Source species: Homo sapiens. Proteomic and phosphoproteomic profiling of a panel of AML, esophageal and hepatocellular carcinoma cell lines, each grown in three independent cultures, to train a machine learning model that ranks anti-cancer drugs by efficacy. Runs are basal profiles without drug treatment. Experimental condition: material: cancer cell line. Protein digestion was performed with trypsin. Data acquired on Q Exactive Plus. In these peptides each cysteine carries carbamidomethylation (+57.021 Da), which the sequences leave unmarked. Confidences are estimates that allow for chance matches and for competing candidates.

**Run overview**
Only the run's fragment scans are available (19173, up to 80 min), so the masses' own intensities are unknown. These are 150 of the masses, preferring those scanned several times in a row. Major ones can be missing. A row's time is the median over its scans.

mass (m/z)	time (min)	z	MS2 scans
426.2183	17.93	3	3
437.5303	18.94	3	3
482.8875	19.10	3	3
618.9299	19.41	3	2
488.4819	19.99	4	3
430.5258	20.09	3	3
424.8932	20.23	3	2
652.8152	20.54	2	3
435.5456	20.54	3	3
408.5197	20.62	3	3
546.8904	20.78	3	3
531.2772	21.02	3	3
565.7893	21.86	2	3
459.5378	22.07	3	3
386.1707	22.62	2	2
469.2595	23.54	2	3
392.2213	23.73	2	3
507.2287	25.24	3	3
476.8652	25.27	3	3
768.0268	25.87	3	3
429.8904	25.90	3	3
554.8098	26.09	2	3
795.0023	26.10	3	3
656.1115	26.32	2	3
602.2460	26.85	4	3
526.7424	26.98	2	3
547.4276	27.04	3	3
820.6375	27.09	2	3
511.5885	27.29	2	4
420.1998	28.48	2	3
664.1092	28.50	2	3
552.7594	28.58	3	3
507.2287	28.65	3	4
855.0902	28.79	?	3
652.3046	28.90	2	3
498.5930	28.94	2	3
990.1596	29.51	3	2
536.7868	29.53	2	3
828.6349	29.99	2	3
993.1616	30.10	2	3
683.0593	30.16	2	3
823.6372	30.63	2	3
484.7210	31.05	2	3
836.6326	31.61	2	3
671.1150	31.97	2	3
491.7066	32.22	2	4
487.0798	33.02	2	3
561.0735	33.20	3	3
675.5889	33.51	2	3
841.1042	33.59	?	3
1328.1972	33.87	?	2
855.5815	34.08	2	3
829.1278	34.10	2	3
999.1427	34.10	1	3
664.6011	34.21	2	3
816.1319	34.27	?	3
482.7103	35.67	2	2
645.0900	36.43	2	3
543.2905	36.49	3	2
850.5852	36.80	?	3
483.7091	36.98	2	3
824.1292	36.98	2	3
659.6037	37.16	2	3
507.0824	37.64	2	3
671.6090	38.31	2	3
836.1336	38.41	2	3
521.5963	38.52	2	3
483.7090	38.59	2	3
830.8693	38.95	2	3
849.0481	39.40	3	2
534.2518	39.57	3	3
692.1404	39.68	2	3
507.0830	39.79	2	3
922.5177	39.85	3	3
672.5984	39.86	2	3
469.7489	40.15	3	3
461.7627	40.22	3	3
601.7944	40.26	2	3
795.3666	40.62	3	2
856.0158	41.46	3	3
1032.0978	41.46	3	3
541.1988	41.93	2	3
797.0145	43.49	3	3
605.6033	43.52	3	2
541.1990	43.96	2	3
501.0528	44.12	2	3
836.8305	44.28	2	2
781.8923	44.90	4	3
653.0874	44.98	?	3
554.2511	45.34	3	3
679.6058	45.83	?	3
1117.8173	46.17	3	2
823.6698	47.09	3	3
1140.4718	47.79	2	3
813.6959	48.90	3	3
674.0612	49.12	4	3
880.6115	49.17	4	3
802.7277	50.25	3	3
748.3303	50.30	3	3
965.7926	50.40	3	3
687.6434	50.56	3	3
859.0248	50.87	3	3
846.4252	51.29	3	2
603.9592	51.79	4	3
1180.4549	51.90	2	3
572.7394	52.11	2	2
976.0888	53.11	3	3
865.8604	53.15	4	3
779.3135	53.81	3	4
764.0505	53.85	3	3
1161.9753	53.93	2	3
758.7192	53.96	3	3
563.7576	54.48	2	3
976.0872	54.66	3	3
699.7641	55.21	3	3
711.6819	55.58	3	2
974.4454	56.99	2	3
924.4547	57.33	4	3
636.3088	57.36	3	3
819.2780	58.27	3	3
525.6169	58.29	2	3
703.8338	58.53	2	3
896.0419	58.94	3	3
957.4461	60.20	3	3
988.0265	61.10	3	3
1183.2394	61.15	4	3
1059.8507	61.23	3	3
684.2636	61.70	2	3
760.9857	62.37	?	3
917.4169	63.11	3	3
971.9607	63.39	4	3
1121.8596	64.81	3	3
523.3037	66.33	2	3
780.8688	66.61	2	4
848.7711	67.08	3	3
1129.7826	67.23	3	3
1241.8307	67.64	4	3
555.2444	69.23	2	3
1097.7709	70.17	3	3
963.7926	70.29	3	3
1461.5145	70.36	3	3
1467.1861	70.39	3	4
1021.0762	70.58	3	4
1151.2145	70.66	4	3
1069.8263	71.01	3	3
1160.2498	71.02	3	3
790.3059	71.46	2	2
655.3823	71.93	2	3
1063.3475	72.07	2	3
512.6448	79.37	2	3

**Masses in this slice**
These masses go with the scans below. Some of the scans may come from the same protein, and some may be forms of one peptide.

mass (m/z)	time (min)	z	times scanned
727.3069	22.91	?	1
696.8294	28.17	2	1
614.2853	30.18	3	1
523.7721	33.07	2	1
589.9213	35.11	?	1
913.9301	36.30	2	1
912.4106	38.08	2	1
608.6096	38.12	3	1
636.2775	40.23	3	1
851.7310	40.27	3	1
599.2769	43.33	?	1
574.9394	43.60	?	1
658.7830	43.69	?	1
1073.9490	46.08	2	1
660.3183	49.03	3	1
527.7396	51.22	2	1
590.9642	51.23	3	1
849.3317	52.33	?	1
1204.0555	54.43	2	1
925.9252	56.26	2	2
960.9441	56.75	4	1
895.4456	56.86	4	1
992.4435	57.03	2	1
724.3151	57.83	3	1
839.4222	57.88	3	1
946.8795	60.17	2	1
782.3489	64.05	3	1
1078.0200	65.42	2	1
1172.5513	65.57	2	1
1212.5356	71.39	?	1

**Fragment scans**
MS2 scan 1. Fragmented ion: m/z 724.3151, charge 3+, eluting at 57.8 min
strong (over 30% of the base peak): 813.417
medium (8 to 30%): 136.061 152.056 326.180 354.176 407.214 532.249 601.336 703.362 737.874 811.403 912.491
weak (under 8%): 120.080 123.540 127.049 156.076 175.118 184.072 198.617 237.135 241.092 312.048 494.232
Peak annotations:
y8+: 813.417
y16-H3PO4++: 811.403
y6+: 601.336
b5-H3PO4+: 354.176
y14++: 703.362
y8++: 407.214
y9+: 912.491
y15-H3PO4++: 737.874
y1+: 175.118
b3-H3PO4+: 184.072
internal PSTAH: 494.232
b4-H3PO4+: 241.092
internal HV: 237.135
F immonium: 120.080
b2-H3PO4+: 127.049
Putative peptide: GS(ph)GGLFS(ph)PSTAHVPDGALGQR (high)
From: 182 kDa tankyrase-1-binding protein (TNKS1BP1, Q9C0C2)

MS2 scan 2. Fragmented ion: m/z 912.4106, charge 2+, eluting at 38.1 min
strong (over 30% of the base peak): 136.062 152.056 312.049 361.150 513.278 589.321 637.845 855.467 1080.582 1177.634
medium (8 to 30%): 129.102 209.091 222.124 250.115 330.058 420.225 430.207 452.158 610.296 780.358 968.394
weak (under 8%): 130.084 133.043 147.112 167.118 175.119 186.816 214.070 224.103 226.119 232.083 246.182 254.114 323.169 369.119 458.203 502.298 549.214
Peak annotations:
y7+: 855.467
y10+: 1177.634
y11++: 637.845
y10++: 589.321
y9+: 1080.582
b4-H3PO4+: 452.158
internal PPPQ: 420.225
b2+: 209.091
internal PQQQQ: 610.296
y1-H2O+: 129.102
b5-H3PO4+: 549.214
y1+: 147.112
internal PPQ: 323.169
y4+: 502.298
b3+: 369.119
internal PQ: 226.119
C(cam) immonium: 133.043
y2+: 246.182
y1-NH3+: 130.084
Putative peptide: (pyro)-QPCT(ph)PPPQPQQQQVK (high)
From: Cornifin-A (SPRR1A, P35321)

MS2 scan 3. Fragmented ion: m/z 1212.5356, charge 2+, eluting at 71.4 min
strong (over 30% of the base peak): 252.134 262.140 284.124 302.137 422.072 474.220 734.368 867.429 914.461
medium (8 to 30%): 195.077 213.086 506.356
Peak annotations:
b3+: 302.137
b3-H2O+: 284.124
y2+: 262.140
y4+: 474.220
internal PGP: 252.134
y8-H3PO4+: 867.429
b2-H2O+: 213.086
Putative peptide: ETAVPGPLGIEDIS(ph)PNLS(ph)PDDK (low)
From: TP53-binding protein 1 (TP53BP1, Q12888), if the peptide is right

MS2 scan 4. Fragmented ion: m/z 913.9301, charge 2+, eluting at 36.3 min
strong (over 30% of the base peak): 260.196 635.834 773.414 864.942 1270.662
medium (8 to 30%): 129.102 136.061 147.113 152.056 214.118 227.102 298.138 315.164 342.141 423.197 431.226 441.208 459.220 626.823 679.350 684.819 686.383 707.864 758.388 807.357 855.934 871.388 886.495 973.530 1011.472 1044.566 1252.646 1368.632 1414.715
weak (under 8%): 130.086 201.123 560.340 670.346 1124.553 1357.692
Peak annotations:
y13-H3PO4+: 1270.662
y13-H3PO4++: 635.834
precursor-H3PO4++: 864.942
y8-H3PO4+: 773.414
y2+: 260.196
y10-H3PO4+: 973.530
y11-H3PO4+: 1044.566
b6-H2O+: 441.208
a6+: 431.226
y1-H2O+: 129.102
y16-H3PO4++: 758.388
y7-H3PO4+: 686.383
y13+: 1368.632
y15-H3PO4+: 1414.715
y9-H3PO4+: 886.495
b6+: 459.220
y13++: 684.819
b4+: 315.164
y14-H3PO4++: 679.350
y15-H3PO4++: 707.864
y1+: 147.113
internal PEA: 298.138
y8+: 871.388
internal PE: 227.102
b3+: 214.118
y5+: 560.340
internal VT: 201.123
y14-H3PO4+: 1357.692
y11-H2O+: 1124.553
y1-NH3+: 130.086
Putative peptide: GGVTGSPEASISGS(ph)KGDLK (fairly high)
From: Neuroblast differentiation-associated protein AHNAK (AHNAK, Q09666)

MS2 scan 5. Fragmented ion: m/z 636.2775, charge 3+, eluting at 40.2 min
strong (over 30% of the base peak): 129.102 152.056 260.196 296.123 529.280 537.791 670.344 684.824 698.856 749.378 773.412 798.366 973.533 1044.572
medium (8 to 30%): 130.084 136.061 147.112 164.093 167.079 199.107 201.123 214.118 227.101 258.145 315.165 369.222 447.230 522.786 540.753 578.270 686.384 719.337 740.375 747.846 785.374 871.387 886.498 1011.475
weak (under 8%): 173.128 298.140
Against scan 4, this peptide measures about 79.97 Da heavier. Shared peaks include scan 4's b3+, b4+, y1+, y2+, y8+ and y13++.
Peak annotations:
y2+: 260.196
y8-H3PO4+: 773.412
y11-H3PO4+: 1044.572
y1-H2O+: 129.102
y10-H3PO4+: 973.533
y13++: 684.824
y16-H3PO4++: 798.366
y15-H3PO4++: 747.846
y1+: 147.112
b3+: 214.118
b4+: 315.165
y7-H3PO4+: 686.384
internal VT: 201.123
internal PE: 227.101
y8+: 871.387
y14-H3PO4++: 719.337
y9-H3PO4+: 886.498
internal GVT: 258.145
y11-H3PO4++: 522.786
y1-NH3+: 130.084
internal PE-CO: 199.107
internal VT-CO: 173.128
internal PEA: 298.140
Putative peptide: GGVTGS(ph)PEASISGS(ph)KGDLK (fairly high) or GGVTGS(ph)PEASIS(ph)GSKGDLK (very low)
The site of the modification is ambiguous.
From: Neuroblast differentiation-associated protein AHNAK (AHNAK, Q09666)

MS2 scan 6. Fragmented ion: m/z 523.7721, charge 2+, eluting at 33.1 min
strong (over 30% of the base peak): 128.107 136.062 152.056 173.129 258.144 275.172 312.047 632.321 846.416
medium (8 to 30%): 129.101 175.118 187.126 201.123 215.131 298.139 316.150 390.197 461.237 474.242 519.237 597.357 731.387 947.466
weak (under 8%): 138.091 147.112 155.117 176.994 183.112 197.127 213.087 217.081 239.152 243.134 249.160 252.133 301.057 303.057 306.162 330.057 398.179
Peak annotations:
y7+: 846.416
a2+: 173.129
y5+: 632.321
y2-NH3+: 258.144
y2+: 275.172
y4+: 519.237
y8+: 947.466
b3+: 316.150
y3+: 390.197
y6+: 731.387
b2+: 201.123
b3-H2O+: 298.139
y8++: 474.242
y1-H2O+: 129.101
y1+: 147.112
internal LE: 243.134
internal TD: 217.081
b2-H2O+: 183.112
Putative peptide: VTDVLEDQK (high)
From: TP53-binding protein 1 (TP53BP1, Q12888)

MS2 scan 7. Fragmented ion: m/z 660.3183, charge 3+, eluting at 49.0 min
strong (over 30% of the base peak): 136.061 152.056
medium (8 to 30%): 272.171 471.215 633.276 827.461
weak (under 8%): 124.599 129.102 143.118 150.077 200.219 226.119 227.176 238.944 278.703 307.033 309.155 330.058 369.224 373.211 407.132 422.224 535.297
Peak annotations:
b9+: 827.461
y5+: 633.276
y8-H3PO4++: 471.215
y2+: 272.171
y5-H3PO4+: 535.297
internal PQT(ph): 407.132
Putative peptide: KSVAAEGALLPQT(ph)PPS(ph)PR (low)
From: Ras-specific guanine nucleotide-releasing factor RalGPS2 (RALGPS2, Q86X27), if the peptide is right

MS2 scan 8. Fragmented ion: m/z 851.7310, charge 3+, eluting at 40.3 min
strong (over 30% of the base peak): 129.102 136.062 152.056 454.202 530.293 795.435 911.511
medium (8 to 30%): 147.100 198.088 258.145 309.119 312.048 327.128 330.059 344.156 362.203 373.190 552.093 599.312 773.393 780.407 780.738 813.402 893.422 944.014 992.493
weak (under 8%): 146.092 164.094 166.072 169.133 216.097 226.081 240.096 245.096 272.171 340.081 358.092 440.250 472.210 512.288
Peak annotations:
y8-H3PO4+: 795.435
y5+: 530.293
y1-H2O+: 129.102
b4-H2O+: 454.202
y8+: 893.422
b3+: 344.156
internal PM(ox)K: 373.190
b3-NH3+: 327.128
y6-H3PO4+: 599.312
y3+: 362.203
y18-H3PO4++: 992.493
y2-NH3+: 258.145
b2-H2O+: 198.088
internal PM(ox): 245.096
y5-H2O+: 512.288
b4+: 472.210
b2+: 216.097
internal PVKD: 440.250
Putative peptide: QSQQPM(ox)KPIS(ph)PVKDPVS(ph)PASQK (fairly high)
From: TP53-binding protein 1 (TP53BP1, Q12888)

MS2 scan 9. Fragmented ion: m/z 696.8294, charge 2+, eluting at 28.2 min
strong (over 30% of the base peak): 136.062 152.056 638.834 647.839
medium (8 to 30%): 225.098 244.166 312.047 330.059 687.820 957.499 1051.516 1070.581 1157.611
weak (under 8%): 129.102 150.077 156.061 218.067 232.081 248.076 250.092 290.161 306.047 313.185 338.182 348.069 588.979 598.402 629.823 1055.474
Peak annotations:
precursor-H3PO4++: 647.839
b2+: 225.098
precursor-H2O++: 687.820
y11-H3PO4+: 1157.611
y10-H3PO4+: 1070.581
b10-H3PO4+: 1051.516
y2+: 244.166
y9-H3PO4+: 957.499
y9+: 1055.474
b3+: 338.182
y3-H3PO4+: 313.185
y1-H2O+: 129.102
Putative peptide: HSLTSQSQIS(ph)PK (low) or HSLTSQS(ph)QISPK (very low) or HSLTS(ph)QSQISPK (very low) or HSLT(ph)SQSQISPK (very low)
The site of the modification is ambiguous.
From: Caprin-2 (CAPRIN2, Q6IMN6)

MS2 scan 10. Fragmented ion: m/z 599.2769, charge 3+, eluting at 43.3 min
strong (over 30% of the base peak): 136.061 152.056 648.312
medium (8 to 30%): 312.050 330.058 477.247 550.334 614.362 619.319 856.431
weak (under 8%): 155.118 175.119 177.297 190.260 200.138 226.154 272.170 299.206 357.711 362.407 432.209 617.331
Peak annotations:
b6+: 648.312
y8-H3PO4+: 856.431
y9-H3PO4++: 477.247
b6-H3PO4+: 550.334
y5+: 619.319
y1+: 175.119
y2+: 272.170
b2+: 226.154
Putative peptide: KPS(ph)VGVPPPAS(ph)PSYPR (fairly high)
From: NHS-like protein 3 (NHSL3, Q9P206)

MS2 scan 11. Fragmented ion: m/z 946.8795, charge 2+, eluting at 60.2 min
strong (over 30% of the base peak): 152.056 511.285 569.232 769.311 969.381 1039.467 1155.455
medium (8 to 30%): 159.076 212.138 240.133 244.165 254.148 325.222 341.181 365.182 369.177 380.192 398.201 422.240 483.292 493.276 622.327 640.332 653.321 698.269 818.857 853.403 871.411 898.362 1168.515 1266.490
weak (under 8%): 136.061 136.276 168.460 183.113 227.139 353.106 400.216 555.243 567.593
Peak annotations:
y11+: 1155.455
y7+: 769.311
b6-H3PO4+: 511.285
y9+: 969.381
y5+: 569.232
y12-H2O+: 1266.490
y2+: 244.165
y8+: 898.362
b7-H3PO4+: 640.332
y16-H3PO4++: 818.857
y9-H3PO4+: 871.411
b3-H2O+: 254.148
b2+: 159.076
b5-H3PO4+: 398.201
y6+: 698.269
y4-H3PO4+: 400.216
y2-NH3+: 227.139
Putative peptide: ASLGS(ph)LEGEAEAEASS(ph)PK (fairly high) or ASLGS(ph)LEGEAEAEAS(ph)SPK (very low)
The site of the modification is ambiguous.
From: Neuroblast differentiation-associated protein AHNAK (AHNAK, Q09666)

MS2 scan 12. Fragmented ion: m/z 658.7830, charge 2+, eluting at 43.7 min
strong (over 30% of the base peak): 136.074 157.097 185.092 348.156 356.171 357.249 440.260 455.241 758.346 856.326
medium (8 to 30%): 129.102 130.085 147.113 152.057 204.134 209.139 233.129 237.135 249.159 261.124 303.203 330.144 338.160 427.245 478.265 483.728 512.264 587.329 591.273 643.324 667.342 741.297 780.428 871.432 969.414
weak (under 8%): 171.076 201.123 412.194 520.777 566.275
Peak annotations:
Y immonium: 136.074
a2+: 157.097
y7+: 856.326
b2+: 185.092
b3+: 348.156
y7-H3PO4+: 758.346
y3+: 357.249
y8+: 969.414
y6+: 741.297
y8-H3PO4+: 871.432
internal PY-CO: 233.129
y1-H2O+: 129.102
internal PY: 261.124
y1+: 147.113
y6-H3PO4+: 643.324
b3-H2O+: 330.144
y1-NH3+: 130.085
y10-H3PO4++: 566.275
Putative peptide: SPYIDGCS(ph)PIK (high)
From: Protein aurora borealis (BORA, Q6PGQ7)

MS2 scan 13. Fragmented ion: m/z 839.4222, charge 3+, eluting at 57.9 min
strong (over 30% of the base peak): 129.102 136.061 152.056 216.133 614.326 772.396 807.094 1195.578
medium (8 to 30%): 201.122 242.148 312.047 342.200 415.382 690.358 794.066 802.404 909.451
Peak annotations:
y13+: 1195.578
y6+: 614.326
y8+: 772.396
b2+: 216.133
y9+: 909.451
y17-NH3++: 802.404
y15++: 690.358
internal LQ: 242.148
Putative peptide: SKSEAS(ph)LLQLLAGAGTHGTPSAPSR (low) or SKS(ph)EASLLQLLAGAGTHGTPSAPSR (low)
The site of the modification is ambiguous.
From: Pleckstrin homology domain-containing family G member 5 (PLEKHG5, O94827)

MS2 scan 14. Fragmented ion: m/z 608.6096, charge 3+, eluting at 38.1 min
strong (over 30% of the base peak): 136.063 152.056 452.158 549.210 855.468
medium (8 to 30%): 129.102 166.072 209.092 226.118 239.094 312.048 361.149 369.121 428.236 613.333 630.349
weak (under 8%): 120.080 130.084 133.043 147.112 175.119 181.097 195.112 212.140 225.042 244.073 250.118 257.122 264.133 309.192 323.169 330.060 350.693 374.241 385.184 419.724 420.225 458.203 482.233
Same neutral mass as scan 2, at another charge and at about the same time. Shared peaks include that scan's b2+, b3+, y1+ and y7+.
Peak annotations:
y7+: 855.468
b4-H3PO4+: 452.158
b5-H3PO4+: 549.210
y7++: 428.236
y1-H2O+: 129.102
b2+: 209.092
y5-NH3+: 613.333
y5+: 630.349
b3+: 369.121
internal PPQ: 323.169
internal PPPQ: 420.225
y1+: 147.112
a2+: 181.097
y7-NH3++: 419.724
y1-NH3+: 130.084
internal QPQQ: 482.233
internal QQQ: 385.184
C(cam) immonium: 133.043
y3+: 374.241
Putative peptide: (pyro)-QPCT(ph)PPPQPQQQQVK (high)
From: Cornifin-A (SPRR1A, P35321)

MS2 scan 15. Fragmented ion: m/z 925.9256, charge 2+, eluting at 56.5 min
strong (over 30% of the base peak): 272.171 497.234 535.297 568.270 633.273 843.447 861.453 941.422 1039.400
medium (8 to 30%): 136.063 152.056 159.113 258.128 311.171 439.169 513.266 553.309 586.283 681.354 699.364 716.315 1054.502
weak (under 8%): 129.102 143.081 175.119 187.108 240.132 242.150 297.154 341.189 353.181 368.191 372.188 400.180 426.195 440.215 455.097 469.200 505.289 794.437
Peak annotations:
y5+: 633.273
y8-H3PO4+: 941.422
y5-H3PO4+: 535.297
y8+: 1039.400
y2+: 272.171
b7-H2O+: 568.270
b6-H2O+: 497.234
y9-H3PO4+: 1054.502
b8-H2O+: 681.354
b8+: 699.364
y3+: 439.169
b7+: 586.283
y6-H3PO4+: 716.315
b4-H2O+: 311.171
a2+: 159.113
b9-H2O+: 794.437
b2+: 187.108
y1+: 175.119
b5-H2O+: 440.215
y3-H3PO4+: 341.189
internal AA: 143.081
b3-H2O+: 240.132
internal VAA: 242.150
Putative peptide: SVAAEGALLPQT(ph)PPS(ph)PR (high)
From: Ras-specific guanine nucleotide-releasing factor RalGPS2 (RALGPS2, Q86X27)

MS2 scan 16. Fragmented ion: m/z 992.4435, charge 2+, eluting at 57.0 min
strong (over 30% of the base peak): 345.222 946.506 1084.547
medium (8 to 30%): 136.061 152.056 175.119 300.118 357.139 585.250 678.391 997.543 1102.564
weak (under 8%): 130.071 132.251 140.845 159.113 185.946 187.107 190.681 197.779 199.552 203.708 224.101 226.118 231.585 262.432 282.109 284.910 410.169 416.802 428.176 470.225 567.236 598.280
Peak annotations:
y9+: 946.506
y3+: 345.222
y11-H3PO4+: 1102.564
internal PSD: 300.118
internal PSDGLD: 585.250
y6+: 678.391
y1+: 175.119
internal GPSD: 357.139
b7+: 598.280
b5-H2O+: 410.169
b5+: 428.176
internal PSD-H2O: 282.109
b3+: 226.118
internal PSDGL: 470.225
Putative peptide: AGPSDGLDASS(ph)PGNSFVGLR (medium) or AGPSDGLDAS(ph)SPGNSFVGLR (very low)
The site of the modification is ambiguous.
From: TP53-binding protein 1 (TP53BP1, Q12888)

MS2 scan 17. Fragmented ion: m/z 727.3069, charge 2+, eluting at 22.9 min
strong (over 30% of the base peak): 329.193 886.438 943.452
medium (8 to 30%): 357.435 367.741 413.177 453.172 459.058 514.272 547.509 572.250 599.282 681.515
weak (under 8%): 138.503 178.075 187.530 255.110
Peak annotations:
y10+: 943.452
y3+: 329.193
y9+: 886.438
y5+: 514.272
b5-H3PO4+: 413.177
y13-H3PO4++: 599.282
Putative peptide: TGS(ph)GQGPSSTGQPGR (medium) or T(ph)GSGQGPSSTGQPGR (very low)
The site of the modification is ambiguous.
From: Protein AHNAK2 (AHNAK2, Q8IVF2)

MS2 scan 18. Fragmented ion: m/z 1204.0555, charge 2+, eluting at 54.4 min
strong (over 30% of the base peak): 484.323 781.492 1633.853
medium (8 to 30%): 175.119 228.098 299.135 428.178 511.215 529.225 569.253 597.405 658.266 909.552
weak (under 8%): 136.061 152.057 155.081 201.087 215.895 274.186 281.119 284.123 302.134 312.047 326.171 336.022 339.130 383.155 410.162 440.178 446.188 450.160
Peak annotations:
y4+: 484.323
y7+: 781.492
y15-H3PO4+: 1633.853
b5-H2O+: 428.178
b7-H2O+: 658.266
b6-H2O+: 529.225
y8+: 909.552
y1+: 175.119
y5+: 597.405
b4-H2O+: 299.135
b3-H2O+: 228.098
internal PVEQD: 569.253
internal TAE-H2O: 284.123
b5+: 446.188
internal AE: 201.087
internal EPV: 326.171
y2+: 274.186
internal TAE: 302.134
Putative peptide: SGTAETEPVEQDSS(ph)QPSLPLVR (low) or SGTAETEPVEQDS(ph)SQPSLPLVR (low)
The site of the modification is ambiguous.
From: TP53-binding protein 1 (TP53BP1, Q12888)

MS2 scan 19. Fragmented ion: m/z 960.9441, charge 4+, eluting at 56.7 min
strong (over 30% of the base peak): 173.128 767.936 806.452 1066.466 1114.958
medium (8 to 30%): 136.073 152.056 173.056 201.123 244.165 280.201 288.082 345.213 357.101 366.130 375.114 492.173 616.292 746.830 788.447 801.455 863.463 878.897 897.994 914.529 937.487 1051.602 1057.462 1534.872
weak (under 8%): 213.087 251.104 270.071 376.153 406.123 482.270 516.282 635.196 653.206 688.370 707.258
Peak annotations:
a2+: 173.128
y14++: 767.936
b2+: 201.123
y17++: 937.487
y9+: 1051.602
y7+: 801.455
y14+: 1534.872
y8+: 914.529
b7+: 707.258
y6+: 688.370
Putative peptide: TVSSDGCSTPSREEGGCSLAST(ph)PATTLHLLQLSGQR (very low) or TVSSDGCST(ph)PSREEGGCSLASTPATTLHLLQLSGQR (very low) or TVSSDGCSTPSREEGGCSLAS(ph)TPATTLHLLQLSGQR (very low) or TVSSDGCSTPSREEGGCS(ph)LASTPATTLHLLQLSGQR (very low)
The site of the modification is ambiguous.
From: TP53-binding protein 1 (TP53BP1, Q12888), if the peptide is right

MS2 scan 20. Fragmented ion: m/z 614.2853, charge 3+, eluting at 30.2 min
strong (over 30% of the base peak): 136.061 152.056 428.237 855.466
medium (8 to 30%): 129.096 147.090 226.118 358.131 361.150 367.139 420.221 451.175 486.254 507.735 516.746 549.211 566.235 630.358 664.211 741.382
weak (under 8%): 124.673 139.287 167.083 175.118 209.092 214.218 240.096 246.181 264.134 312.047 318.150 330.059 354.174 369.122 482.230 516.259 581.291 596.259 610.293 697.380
Against scan 14, this peptide measures about 17.03 Da heavier. The peaks in common include scan 14's y5+, y7+ and y7++. Moved by the same mass: scan 14's b2+ to 226.118.
Peak annotations:
y7+: 855.466
y7++: 428.237
internal PPPQ: 420.221
b2+: 226.118
b5-H3PO4+: 566.235
b5+: 664.211
y6-NH3+: 741.382
y5+: 630.358
internal PQQQQ: 610.293
b2-NH3+: 209.092
y2+: 246.181
b3-NH3+: 369.122
internal QPQ: 354.174
Putative peptide: QPCT(ph)PPPQPQQQQVK (fairly high)
From: Cornifin-A (SPRR1A, P35321)

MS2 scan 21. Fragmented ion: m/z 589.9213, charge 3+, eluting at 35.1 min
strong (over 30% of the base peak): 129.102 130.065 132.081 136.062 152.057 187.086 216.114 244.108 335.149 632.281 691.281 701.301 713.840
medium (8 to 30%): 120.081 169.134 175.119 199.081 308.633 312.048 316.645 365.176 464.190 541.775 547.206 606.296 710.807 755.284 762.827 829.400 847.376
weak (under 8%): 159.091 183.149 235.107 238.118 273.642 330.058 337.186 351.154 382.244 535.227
Peak annotations:
y5+: 632.281
y13-H3PO4++: 713.840
y6-H3PO4+: 701.301
a2+: 216.114
b2+: 244.108
y2+: 335.149
y13++: 762.827
y1+: 175.119
y10-H3PO4++: 541.775
y3+: 464.190
y11-H3PO4++: 606.296
y7-H3PO4+: 829.400
y5++: 316.645
internal GPVK: 382.244
y4+: 535.227
y6-H3PO4++: 351.154
W immonium: 159.091
Putative peptide: GWSQEGPVKS(ph)PAECR (high)
From: 182 kDa tankyrase-1-binding protein (TNKS1BP1, Q9C0C2)

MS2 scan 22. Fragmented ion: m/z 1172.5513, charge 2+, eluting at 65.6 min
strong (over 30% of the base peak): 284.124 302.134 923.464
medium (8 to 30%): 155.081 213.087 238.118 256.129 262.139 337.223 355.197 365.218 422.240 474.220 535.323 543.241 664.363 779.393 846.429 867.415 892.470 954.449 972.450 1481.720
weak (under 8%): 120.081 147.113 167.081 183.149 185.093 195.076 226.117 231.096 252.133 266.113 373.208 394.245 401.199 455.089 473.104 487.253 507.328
Peak annotations:
y18-H3PO4++: 923.464
b3+: 302.134
b3-H2O+: 284.124
y8-H3PO4+: 867.415
y4+: 474.220
y9-H3PO4+: 954.449
y14-H3PO4+: 1481.720
b2-H2O+: 213.087
internal PGPLG: 422.240
internal PGPLGI: 535.323
internal PGPL: 365.218
y18++: 972.450
y5-H3PO4+: 543.241
y2+: 262.139
internal PG: 155.081
y16-H3PO4++: 846.429
a4+: 373.208
internal PGP: 252.133
b4+: 401.199
y1+: 147.113
internal SP-H2O: 167.081
b2+: 231.096
internal SP: 185.093
Putative peptide: ETAVPGPLGIEDISPNLS(ph)PDDK (high)
From: TP53-binding protein 1 (TP53BP1, Q12888)

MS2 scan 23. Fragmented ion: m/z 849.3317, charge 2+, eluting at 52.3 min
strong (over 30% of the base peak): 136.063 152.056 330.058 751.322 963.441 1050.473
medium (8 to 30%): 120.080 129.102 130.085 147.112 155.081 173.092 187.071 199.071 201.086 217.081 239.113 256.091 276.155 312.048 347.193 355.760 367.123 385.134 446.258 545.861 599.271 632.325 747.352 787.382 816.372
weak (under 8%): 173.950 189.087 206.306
Peak annotations:
y10-H3PO4+: 1050.473
y9-H3PO4+: 963.441
F immonium: 120.080
y3+: 347.193
y8-H3PO4+: 816.372
y1-H2O+: 129.102
b4-H2O+: 385.134
y7+: 747.352
y4+: 446.258
internal SE-H2O: 199.071
internal AE: 201.086
y1+: 147.112
internal SE: 217.081
y6+: 632.325
internal AE-CO: 173.092
y11-H3PO4++: 599.271
b2+: 187.071
b3-H2O+: 256.091
y1-NH3+: 130.085
y2+: 276.155
internal SE-CO: 189.087
Putative peptide: EGSEFSFS(ph)DGEVAEK (high)
From: Serine/threonine-protein kinase RIO2 (RIOK2, Q9BVS4)

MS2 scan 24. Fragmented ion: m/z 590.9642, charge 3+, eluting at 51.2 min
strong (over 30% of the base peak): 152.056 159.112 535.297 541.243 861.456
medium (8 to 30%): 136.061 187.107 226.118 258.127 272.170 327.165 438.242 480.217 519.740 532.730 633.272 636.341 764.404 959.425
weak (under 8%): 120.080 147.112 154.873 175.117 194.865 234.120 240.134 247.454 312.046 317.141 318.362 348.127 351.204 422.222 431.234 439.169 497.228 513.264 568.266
Against scan 15, this peptide measures about 79.97 Da lighter. The peaks in common include scan 15's b2+, y1+, y2+, y3+ and y5+. Moved by the same mass: that scan's y8+ to 959.425.
Peak annotations:
y8-H3PO4+: 861.456
a2+: 159.112
y5-H3PO4+: 535.297
y2+: 272.170
y5+: 633.272
y6-H3PO4+: 636.341
internal PQ: 226.118
y8+: 959.425
b2+: 187.107
y4-H3PO4+: 438.242
y8++: 480.217
internal PQT: 327.165
y7-H3PO4+: 764.404
b7-H2O+: 568.266
y8-H3PO4++: 431.234
b3-H2O+: 240.134
y3+: 439.169
b6-H2O+: 497.228
y5++: 317.141
y1+: 175.117
Putative peptide: SVAAEGALLPQTPPS(ph)PR (high)
From: Ras-specific guanine nucleotide-releasing factor RalGPS2 (RALGPS2, Q86X27)

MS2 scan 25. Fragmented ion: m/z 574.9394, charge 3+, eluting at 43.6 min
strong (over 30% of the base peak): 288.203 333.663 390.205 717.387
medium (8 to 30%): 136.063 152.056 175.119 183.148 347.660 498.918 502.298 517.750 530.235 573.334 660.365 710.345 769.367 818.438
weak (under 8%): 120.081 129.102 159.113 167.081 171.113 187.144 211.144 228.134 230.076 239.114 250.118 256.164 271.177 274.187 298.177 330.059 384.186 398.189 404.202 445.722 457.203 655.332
Peak annotations:
y2+: 288.203
y7+: 717.387
y8+: 818.438
y5+: 573.334
y1+: 175.119
y4+: 502.298
a2+: 183.148
y6+: 660.365
b9-H3PO4+: 710.345
internal PSGSGA: 457.203
b2+: 211.144
internal AV: 171.113
y2-NH3+: 271.177
b3+: 298.177
Putative peptide: LPSGSGAAS(ph)PTGSAVDIR (fairly high) or LPSGS(ph)GAASPTGSAVDIR (very low)
The site of the modification is ambiguous.
From: Neuroblast differentiation-associated protein AHNAK (AHNAK, Q09666)

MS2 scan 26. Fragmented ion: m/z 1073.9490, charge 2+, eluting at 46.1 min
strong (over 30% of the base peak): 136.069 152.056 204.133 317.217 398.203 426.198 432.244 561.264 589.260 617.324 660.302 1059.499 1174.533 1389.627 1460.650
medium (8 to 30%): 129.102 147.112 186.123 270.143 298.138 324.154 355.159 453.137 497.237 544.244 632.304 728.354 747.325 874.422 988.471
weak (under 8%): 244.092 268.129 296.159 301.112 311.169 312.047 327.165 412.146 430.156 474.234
Peak annotations:
b6-H3PO4+: 589.260
b5-H3PO4+: 426.198
y13+: 1389.627
y14+: 1460.650
y6+: 617.324
y11+: 1174.533
b7-H3PO4+: 660.302
y2+: 204.133
y10+: 1059.499
y3+: 317.217
y4+: 432.244
b4-H3PO4+: 355.159
y9+: 988.471
y8+: 874.422
y7-NH3+: 728.354
b8-H3PO4+: 747.325
y2-H2O+: 186.123
b3-H3PO4+: 298.138
y1-H2O+: 129.102
b4+: 453.137
y1+: 147.112
internal DAN: 301.112
internal QD: 244.092
internal DANE: 430.156
Putative peptide: DS(ph)LGAYASQDANEQGQDLGK (high)
From: 182 kDa tankyrase-1-binding protein (TNKS1BP1, Q9C0C2)

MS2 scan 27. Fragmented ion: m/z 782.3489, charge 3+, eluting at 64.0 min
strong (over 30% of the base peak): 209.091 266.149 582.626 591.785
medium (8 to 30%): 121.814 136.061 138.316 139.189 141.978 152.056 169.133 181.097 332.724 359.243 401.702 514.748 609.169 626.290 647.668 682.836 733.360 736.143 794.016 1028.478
Peak annotations:
y11++: 591.785
b2+: 209.091
y9++: 514.748
y7++: 401.702
y14-H3PO4++: 733.360
a2+: 181.097
y12-H3PO4++: 626.290
y13-H3PO4++: 682.836
Putative peptide: (pyro)-QPPVS(ph)PLTLS(ph)PGPEAHQGFSR (fairly high)
From: CREB-regulated transcription coactivator 3 (CRTC3, Q6UUV7)

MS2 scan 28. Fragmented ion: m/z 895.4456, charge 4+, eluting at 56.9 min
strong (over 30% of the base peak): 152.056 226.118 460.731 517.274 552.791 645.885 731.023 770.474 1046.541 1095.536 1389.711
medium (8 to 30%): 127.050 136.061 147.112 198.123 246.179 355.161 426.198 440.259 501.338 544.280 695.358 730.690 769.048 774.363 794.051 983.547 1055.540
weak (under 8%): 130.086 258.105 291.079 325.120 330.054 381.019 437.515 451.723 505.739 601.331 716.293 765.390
Peak annotations:
y21-H3PO4++: 1046.541
y21++: 1095.536
internal PQ: 226.118
y9-NH3++: 460.731
b13+: 1389.711
y8+: 770.474
internal PQEA: 426.198
y2+: 246.179
y11-H3PO4+: 983.547
y1+: 147.112
internal PQE: 355.161
y21+++: 730.690
internal PQ-CO: 198.123
y5+: 501.338
b13++: 695.358
internal QE: 258.105
y1-NH3+: 130.086
Putative peptide: GDPQQQSITHIAIPQEAYNAVHVSGS(ph)PTALAAVK (low) or GDPQQQSITHIAIPQEAYNAVHVS(ph)GSPTALAAVK (very low)
The site of the modification is ambiguous.
From: Transcriptional regulator QRICH1 (QRICH1, Q2TAL8), if the peptide is right

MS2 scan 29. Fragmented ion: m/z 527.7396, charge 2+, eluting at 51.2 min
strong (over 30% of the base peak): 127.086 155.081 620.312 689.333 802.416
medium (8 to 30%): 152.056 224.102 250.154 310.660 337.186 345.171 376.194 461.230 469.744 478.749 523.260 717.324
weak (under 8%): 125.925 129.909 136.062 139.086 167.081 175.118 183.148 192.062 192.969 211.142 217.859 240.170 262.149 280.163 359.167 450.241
Peak annotations:
y5+: 620.312
y7-H3PO4+: 802.416
y6-H3PO4+: 689.333
b2+: 155.081
a2+: 127.086
y6-H3PO4++: 345.171
y3+: 376.194
precursor-H3PO4++: 478.749
y4+: 523.260
b3-H2O+: 250.154
b4-H3PO4+: 337.186
y5++: 310.660
y1+: 175.118
y3-NH3+: 359.167
y2+: 262.149
internal PL: 211.142
internal PL-CO: 183.148
y8-H3PO4++: 450.241
a3+: 240.170
Putative peptide: GPLS(ph)PFNSR (high)
From: Pleckstrin homology domain-containing family G member 3 (PLEKHG3, A1L390)

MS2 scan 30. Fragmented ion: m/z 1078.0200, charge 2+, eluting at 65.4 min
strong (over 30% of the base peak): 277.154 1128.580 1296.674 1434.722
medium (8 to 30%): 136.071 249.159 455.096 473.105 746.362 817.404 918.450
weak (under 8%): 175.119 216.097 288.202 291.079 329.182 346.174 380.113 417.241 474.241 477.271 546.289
Peak annotations:
y10+: 1128.580
y12+: 1296.674
b2+: 277.154
a2+: 249.159
y8+: 918.450
y7+: 817.404
y6+: 746.362
y2+: 288.202
internal LSQ: 329.182
b4+: 477.271
y1+: 175.119
y4+: 546.289
y3+: 417.241
internal SQ: 216.097
Putative peptide: YLLSQSS(ph)PAPLTAAEEELR (medium) or YLLSQS(ph)SPAPLTAAEEELR (very low)
The site of the modification is ambiguous.
From: Twinfilin-1 (TWF1, Q12792)

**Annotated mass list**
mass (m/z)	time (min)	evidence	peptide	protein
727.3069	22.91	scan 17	TGS(ph)GQGPSSTGQPGR (site uncertain)	AHNAK2
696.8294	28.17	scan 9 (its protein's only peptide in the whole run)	HSLTSQSQIS(ph)PK (site uncertain)	CAPRIN2 (rests on one peptide)
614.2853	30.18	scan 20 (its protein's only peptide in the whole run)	QPCT(ph)PPPQPQQQQVK	SPRR1A (rests on one peptide)
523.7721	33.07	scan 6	VTDVLEDQK	TP53BP1
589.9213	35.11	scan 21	GWSQEGPVKS(ph)PAECR	TNKS1BP1
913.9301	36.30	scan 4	GGVTGSPEASISGS(ph)KGDLK	AHNAK
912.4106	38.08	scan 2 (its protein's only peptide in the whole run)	(pyro)-QPCT(ph)PPPQPQQQQVK	SPRR1A (rests on one peptide)
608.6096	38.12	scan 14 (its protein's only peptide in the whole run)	(pyro)-QPCT(ph)PPPQPQQQQVK	SPRR1A (rests on one peptide)
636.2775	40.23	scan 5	GGVTGS(ph)PEASISGS(ph)KGDLK (site uncertain)	AHNAK
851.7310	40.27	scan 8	QSQQPM(ox)KPIS(ph)PVKDPVS(ph)PASQK	TP53BP1
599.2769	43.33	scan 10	KPS(ph)VGVPPPAS(ph)PSYPR	NHSL3
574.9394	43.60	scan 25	LPSGSGAAS(ph)PTGSAVDIR (site uncertain)	AHNAK
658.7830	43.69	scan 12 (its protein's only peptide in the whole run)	SPYIDGCS(ph)PIK	BORA (rests on one peptide)
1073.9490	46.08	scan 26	DS(ph)LGAYASQDANEQGQDLGK	TNKS1BP1
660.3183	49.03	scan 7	KSVAAEGALLPQT(ph)PPS(ph)PR (uncertain)	RALGPS2, if the peptide is right
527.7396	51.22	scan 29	GPLS(ph)PFNSR	PLEKHG3
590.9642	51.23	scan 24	SVAAEGALLPQTPPS(ph)PR	RALGPS2
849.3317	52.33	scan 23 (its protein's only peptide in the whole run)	EGSEFSFS(ph)DGEVAEK	RIOK2 (rests on one peptide)
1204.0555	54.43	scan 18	SGTAETEPVEQDSS(ph)QPSLPLVR (site uncertain)	TP53BP1
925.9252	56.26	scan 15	SVAAEGALLPQT(ph)PPS(ph)PR	RALGPS2
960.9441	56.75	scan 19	TVSSDGCSTPSREEGGCSLAST(ph)PATTLHLLQLSGQR (only a guess)	TP53BP1, if the peptide is right
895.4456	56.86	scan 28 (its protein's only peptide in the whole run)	GDPQQQSITHIAIPQEAYNAVHVSGS(ph)PTALAAVK (only a guess)	QRICH1, if the peptide is right (rests on one peptide)
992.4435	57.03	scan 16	AGPSDGLDASS(ph)PGNSFVGLR (site uncertain)	TP53BP1
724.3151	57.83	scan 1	GS(ph)GGLFS(ph)PSTAHVPDGALGQR	TNKS1BP1
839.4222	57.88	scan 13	SKSEAS(ph)LLQLLAGAGTHGTPSAPSR (site uncertain)	PLEKHG5
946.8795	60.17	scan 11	ASLGS(ph)LEGEAEAEASS(ph)PK (site uncertain)	AHNAK
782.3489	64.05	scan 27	(pyro)-QPPVS(ph)PLTLS(ph)PGPEAHQGFSR	CRTC3
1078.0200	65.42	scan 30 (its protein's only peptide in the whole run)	YLLSQSS(ph)PAPLTAAEEELR (site uncertain)	TWF1 (rests on one peptide)
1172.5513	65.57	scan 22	ETAVPGPLGIEDISPNLS(ph)PDDK	TP53BP1
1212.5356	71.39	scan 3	ETAVPGPLGIEDIS(ph)PNLS(ph)PDDK (uncertain)	TP53BP1, if the peptide is right

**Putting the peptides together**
- Scans 1, 21 and 26: 3 peptides of 182 kDa tankyrase-1-binding protein (TNKS1BP1, Q9C0C2). These scans cover residues 219-233, 892-911 and 1023-1043 of its 1729 residues.
- Scans 4, 5, 11 and 25: 3 peptides of Neuroblast differentiation-associated protein AHNAK (AHNAK, Q09666). These scans cover residues 208-225, 5726-5744 and 5748-5765 of its 5890 residues.
- Scans 6, 8, 16, 18 and 22: 5 peptides of TP53-binding protein 1 (TP53BP1, Q12888). These scans cover residues 818-839, 1085-1106, 1121-1129, 1413-1434 and 1471-1490 of its 1972 residues. Scans 3 and 19 may belong here too.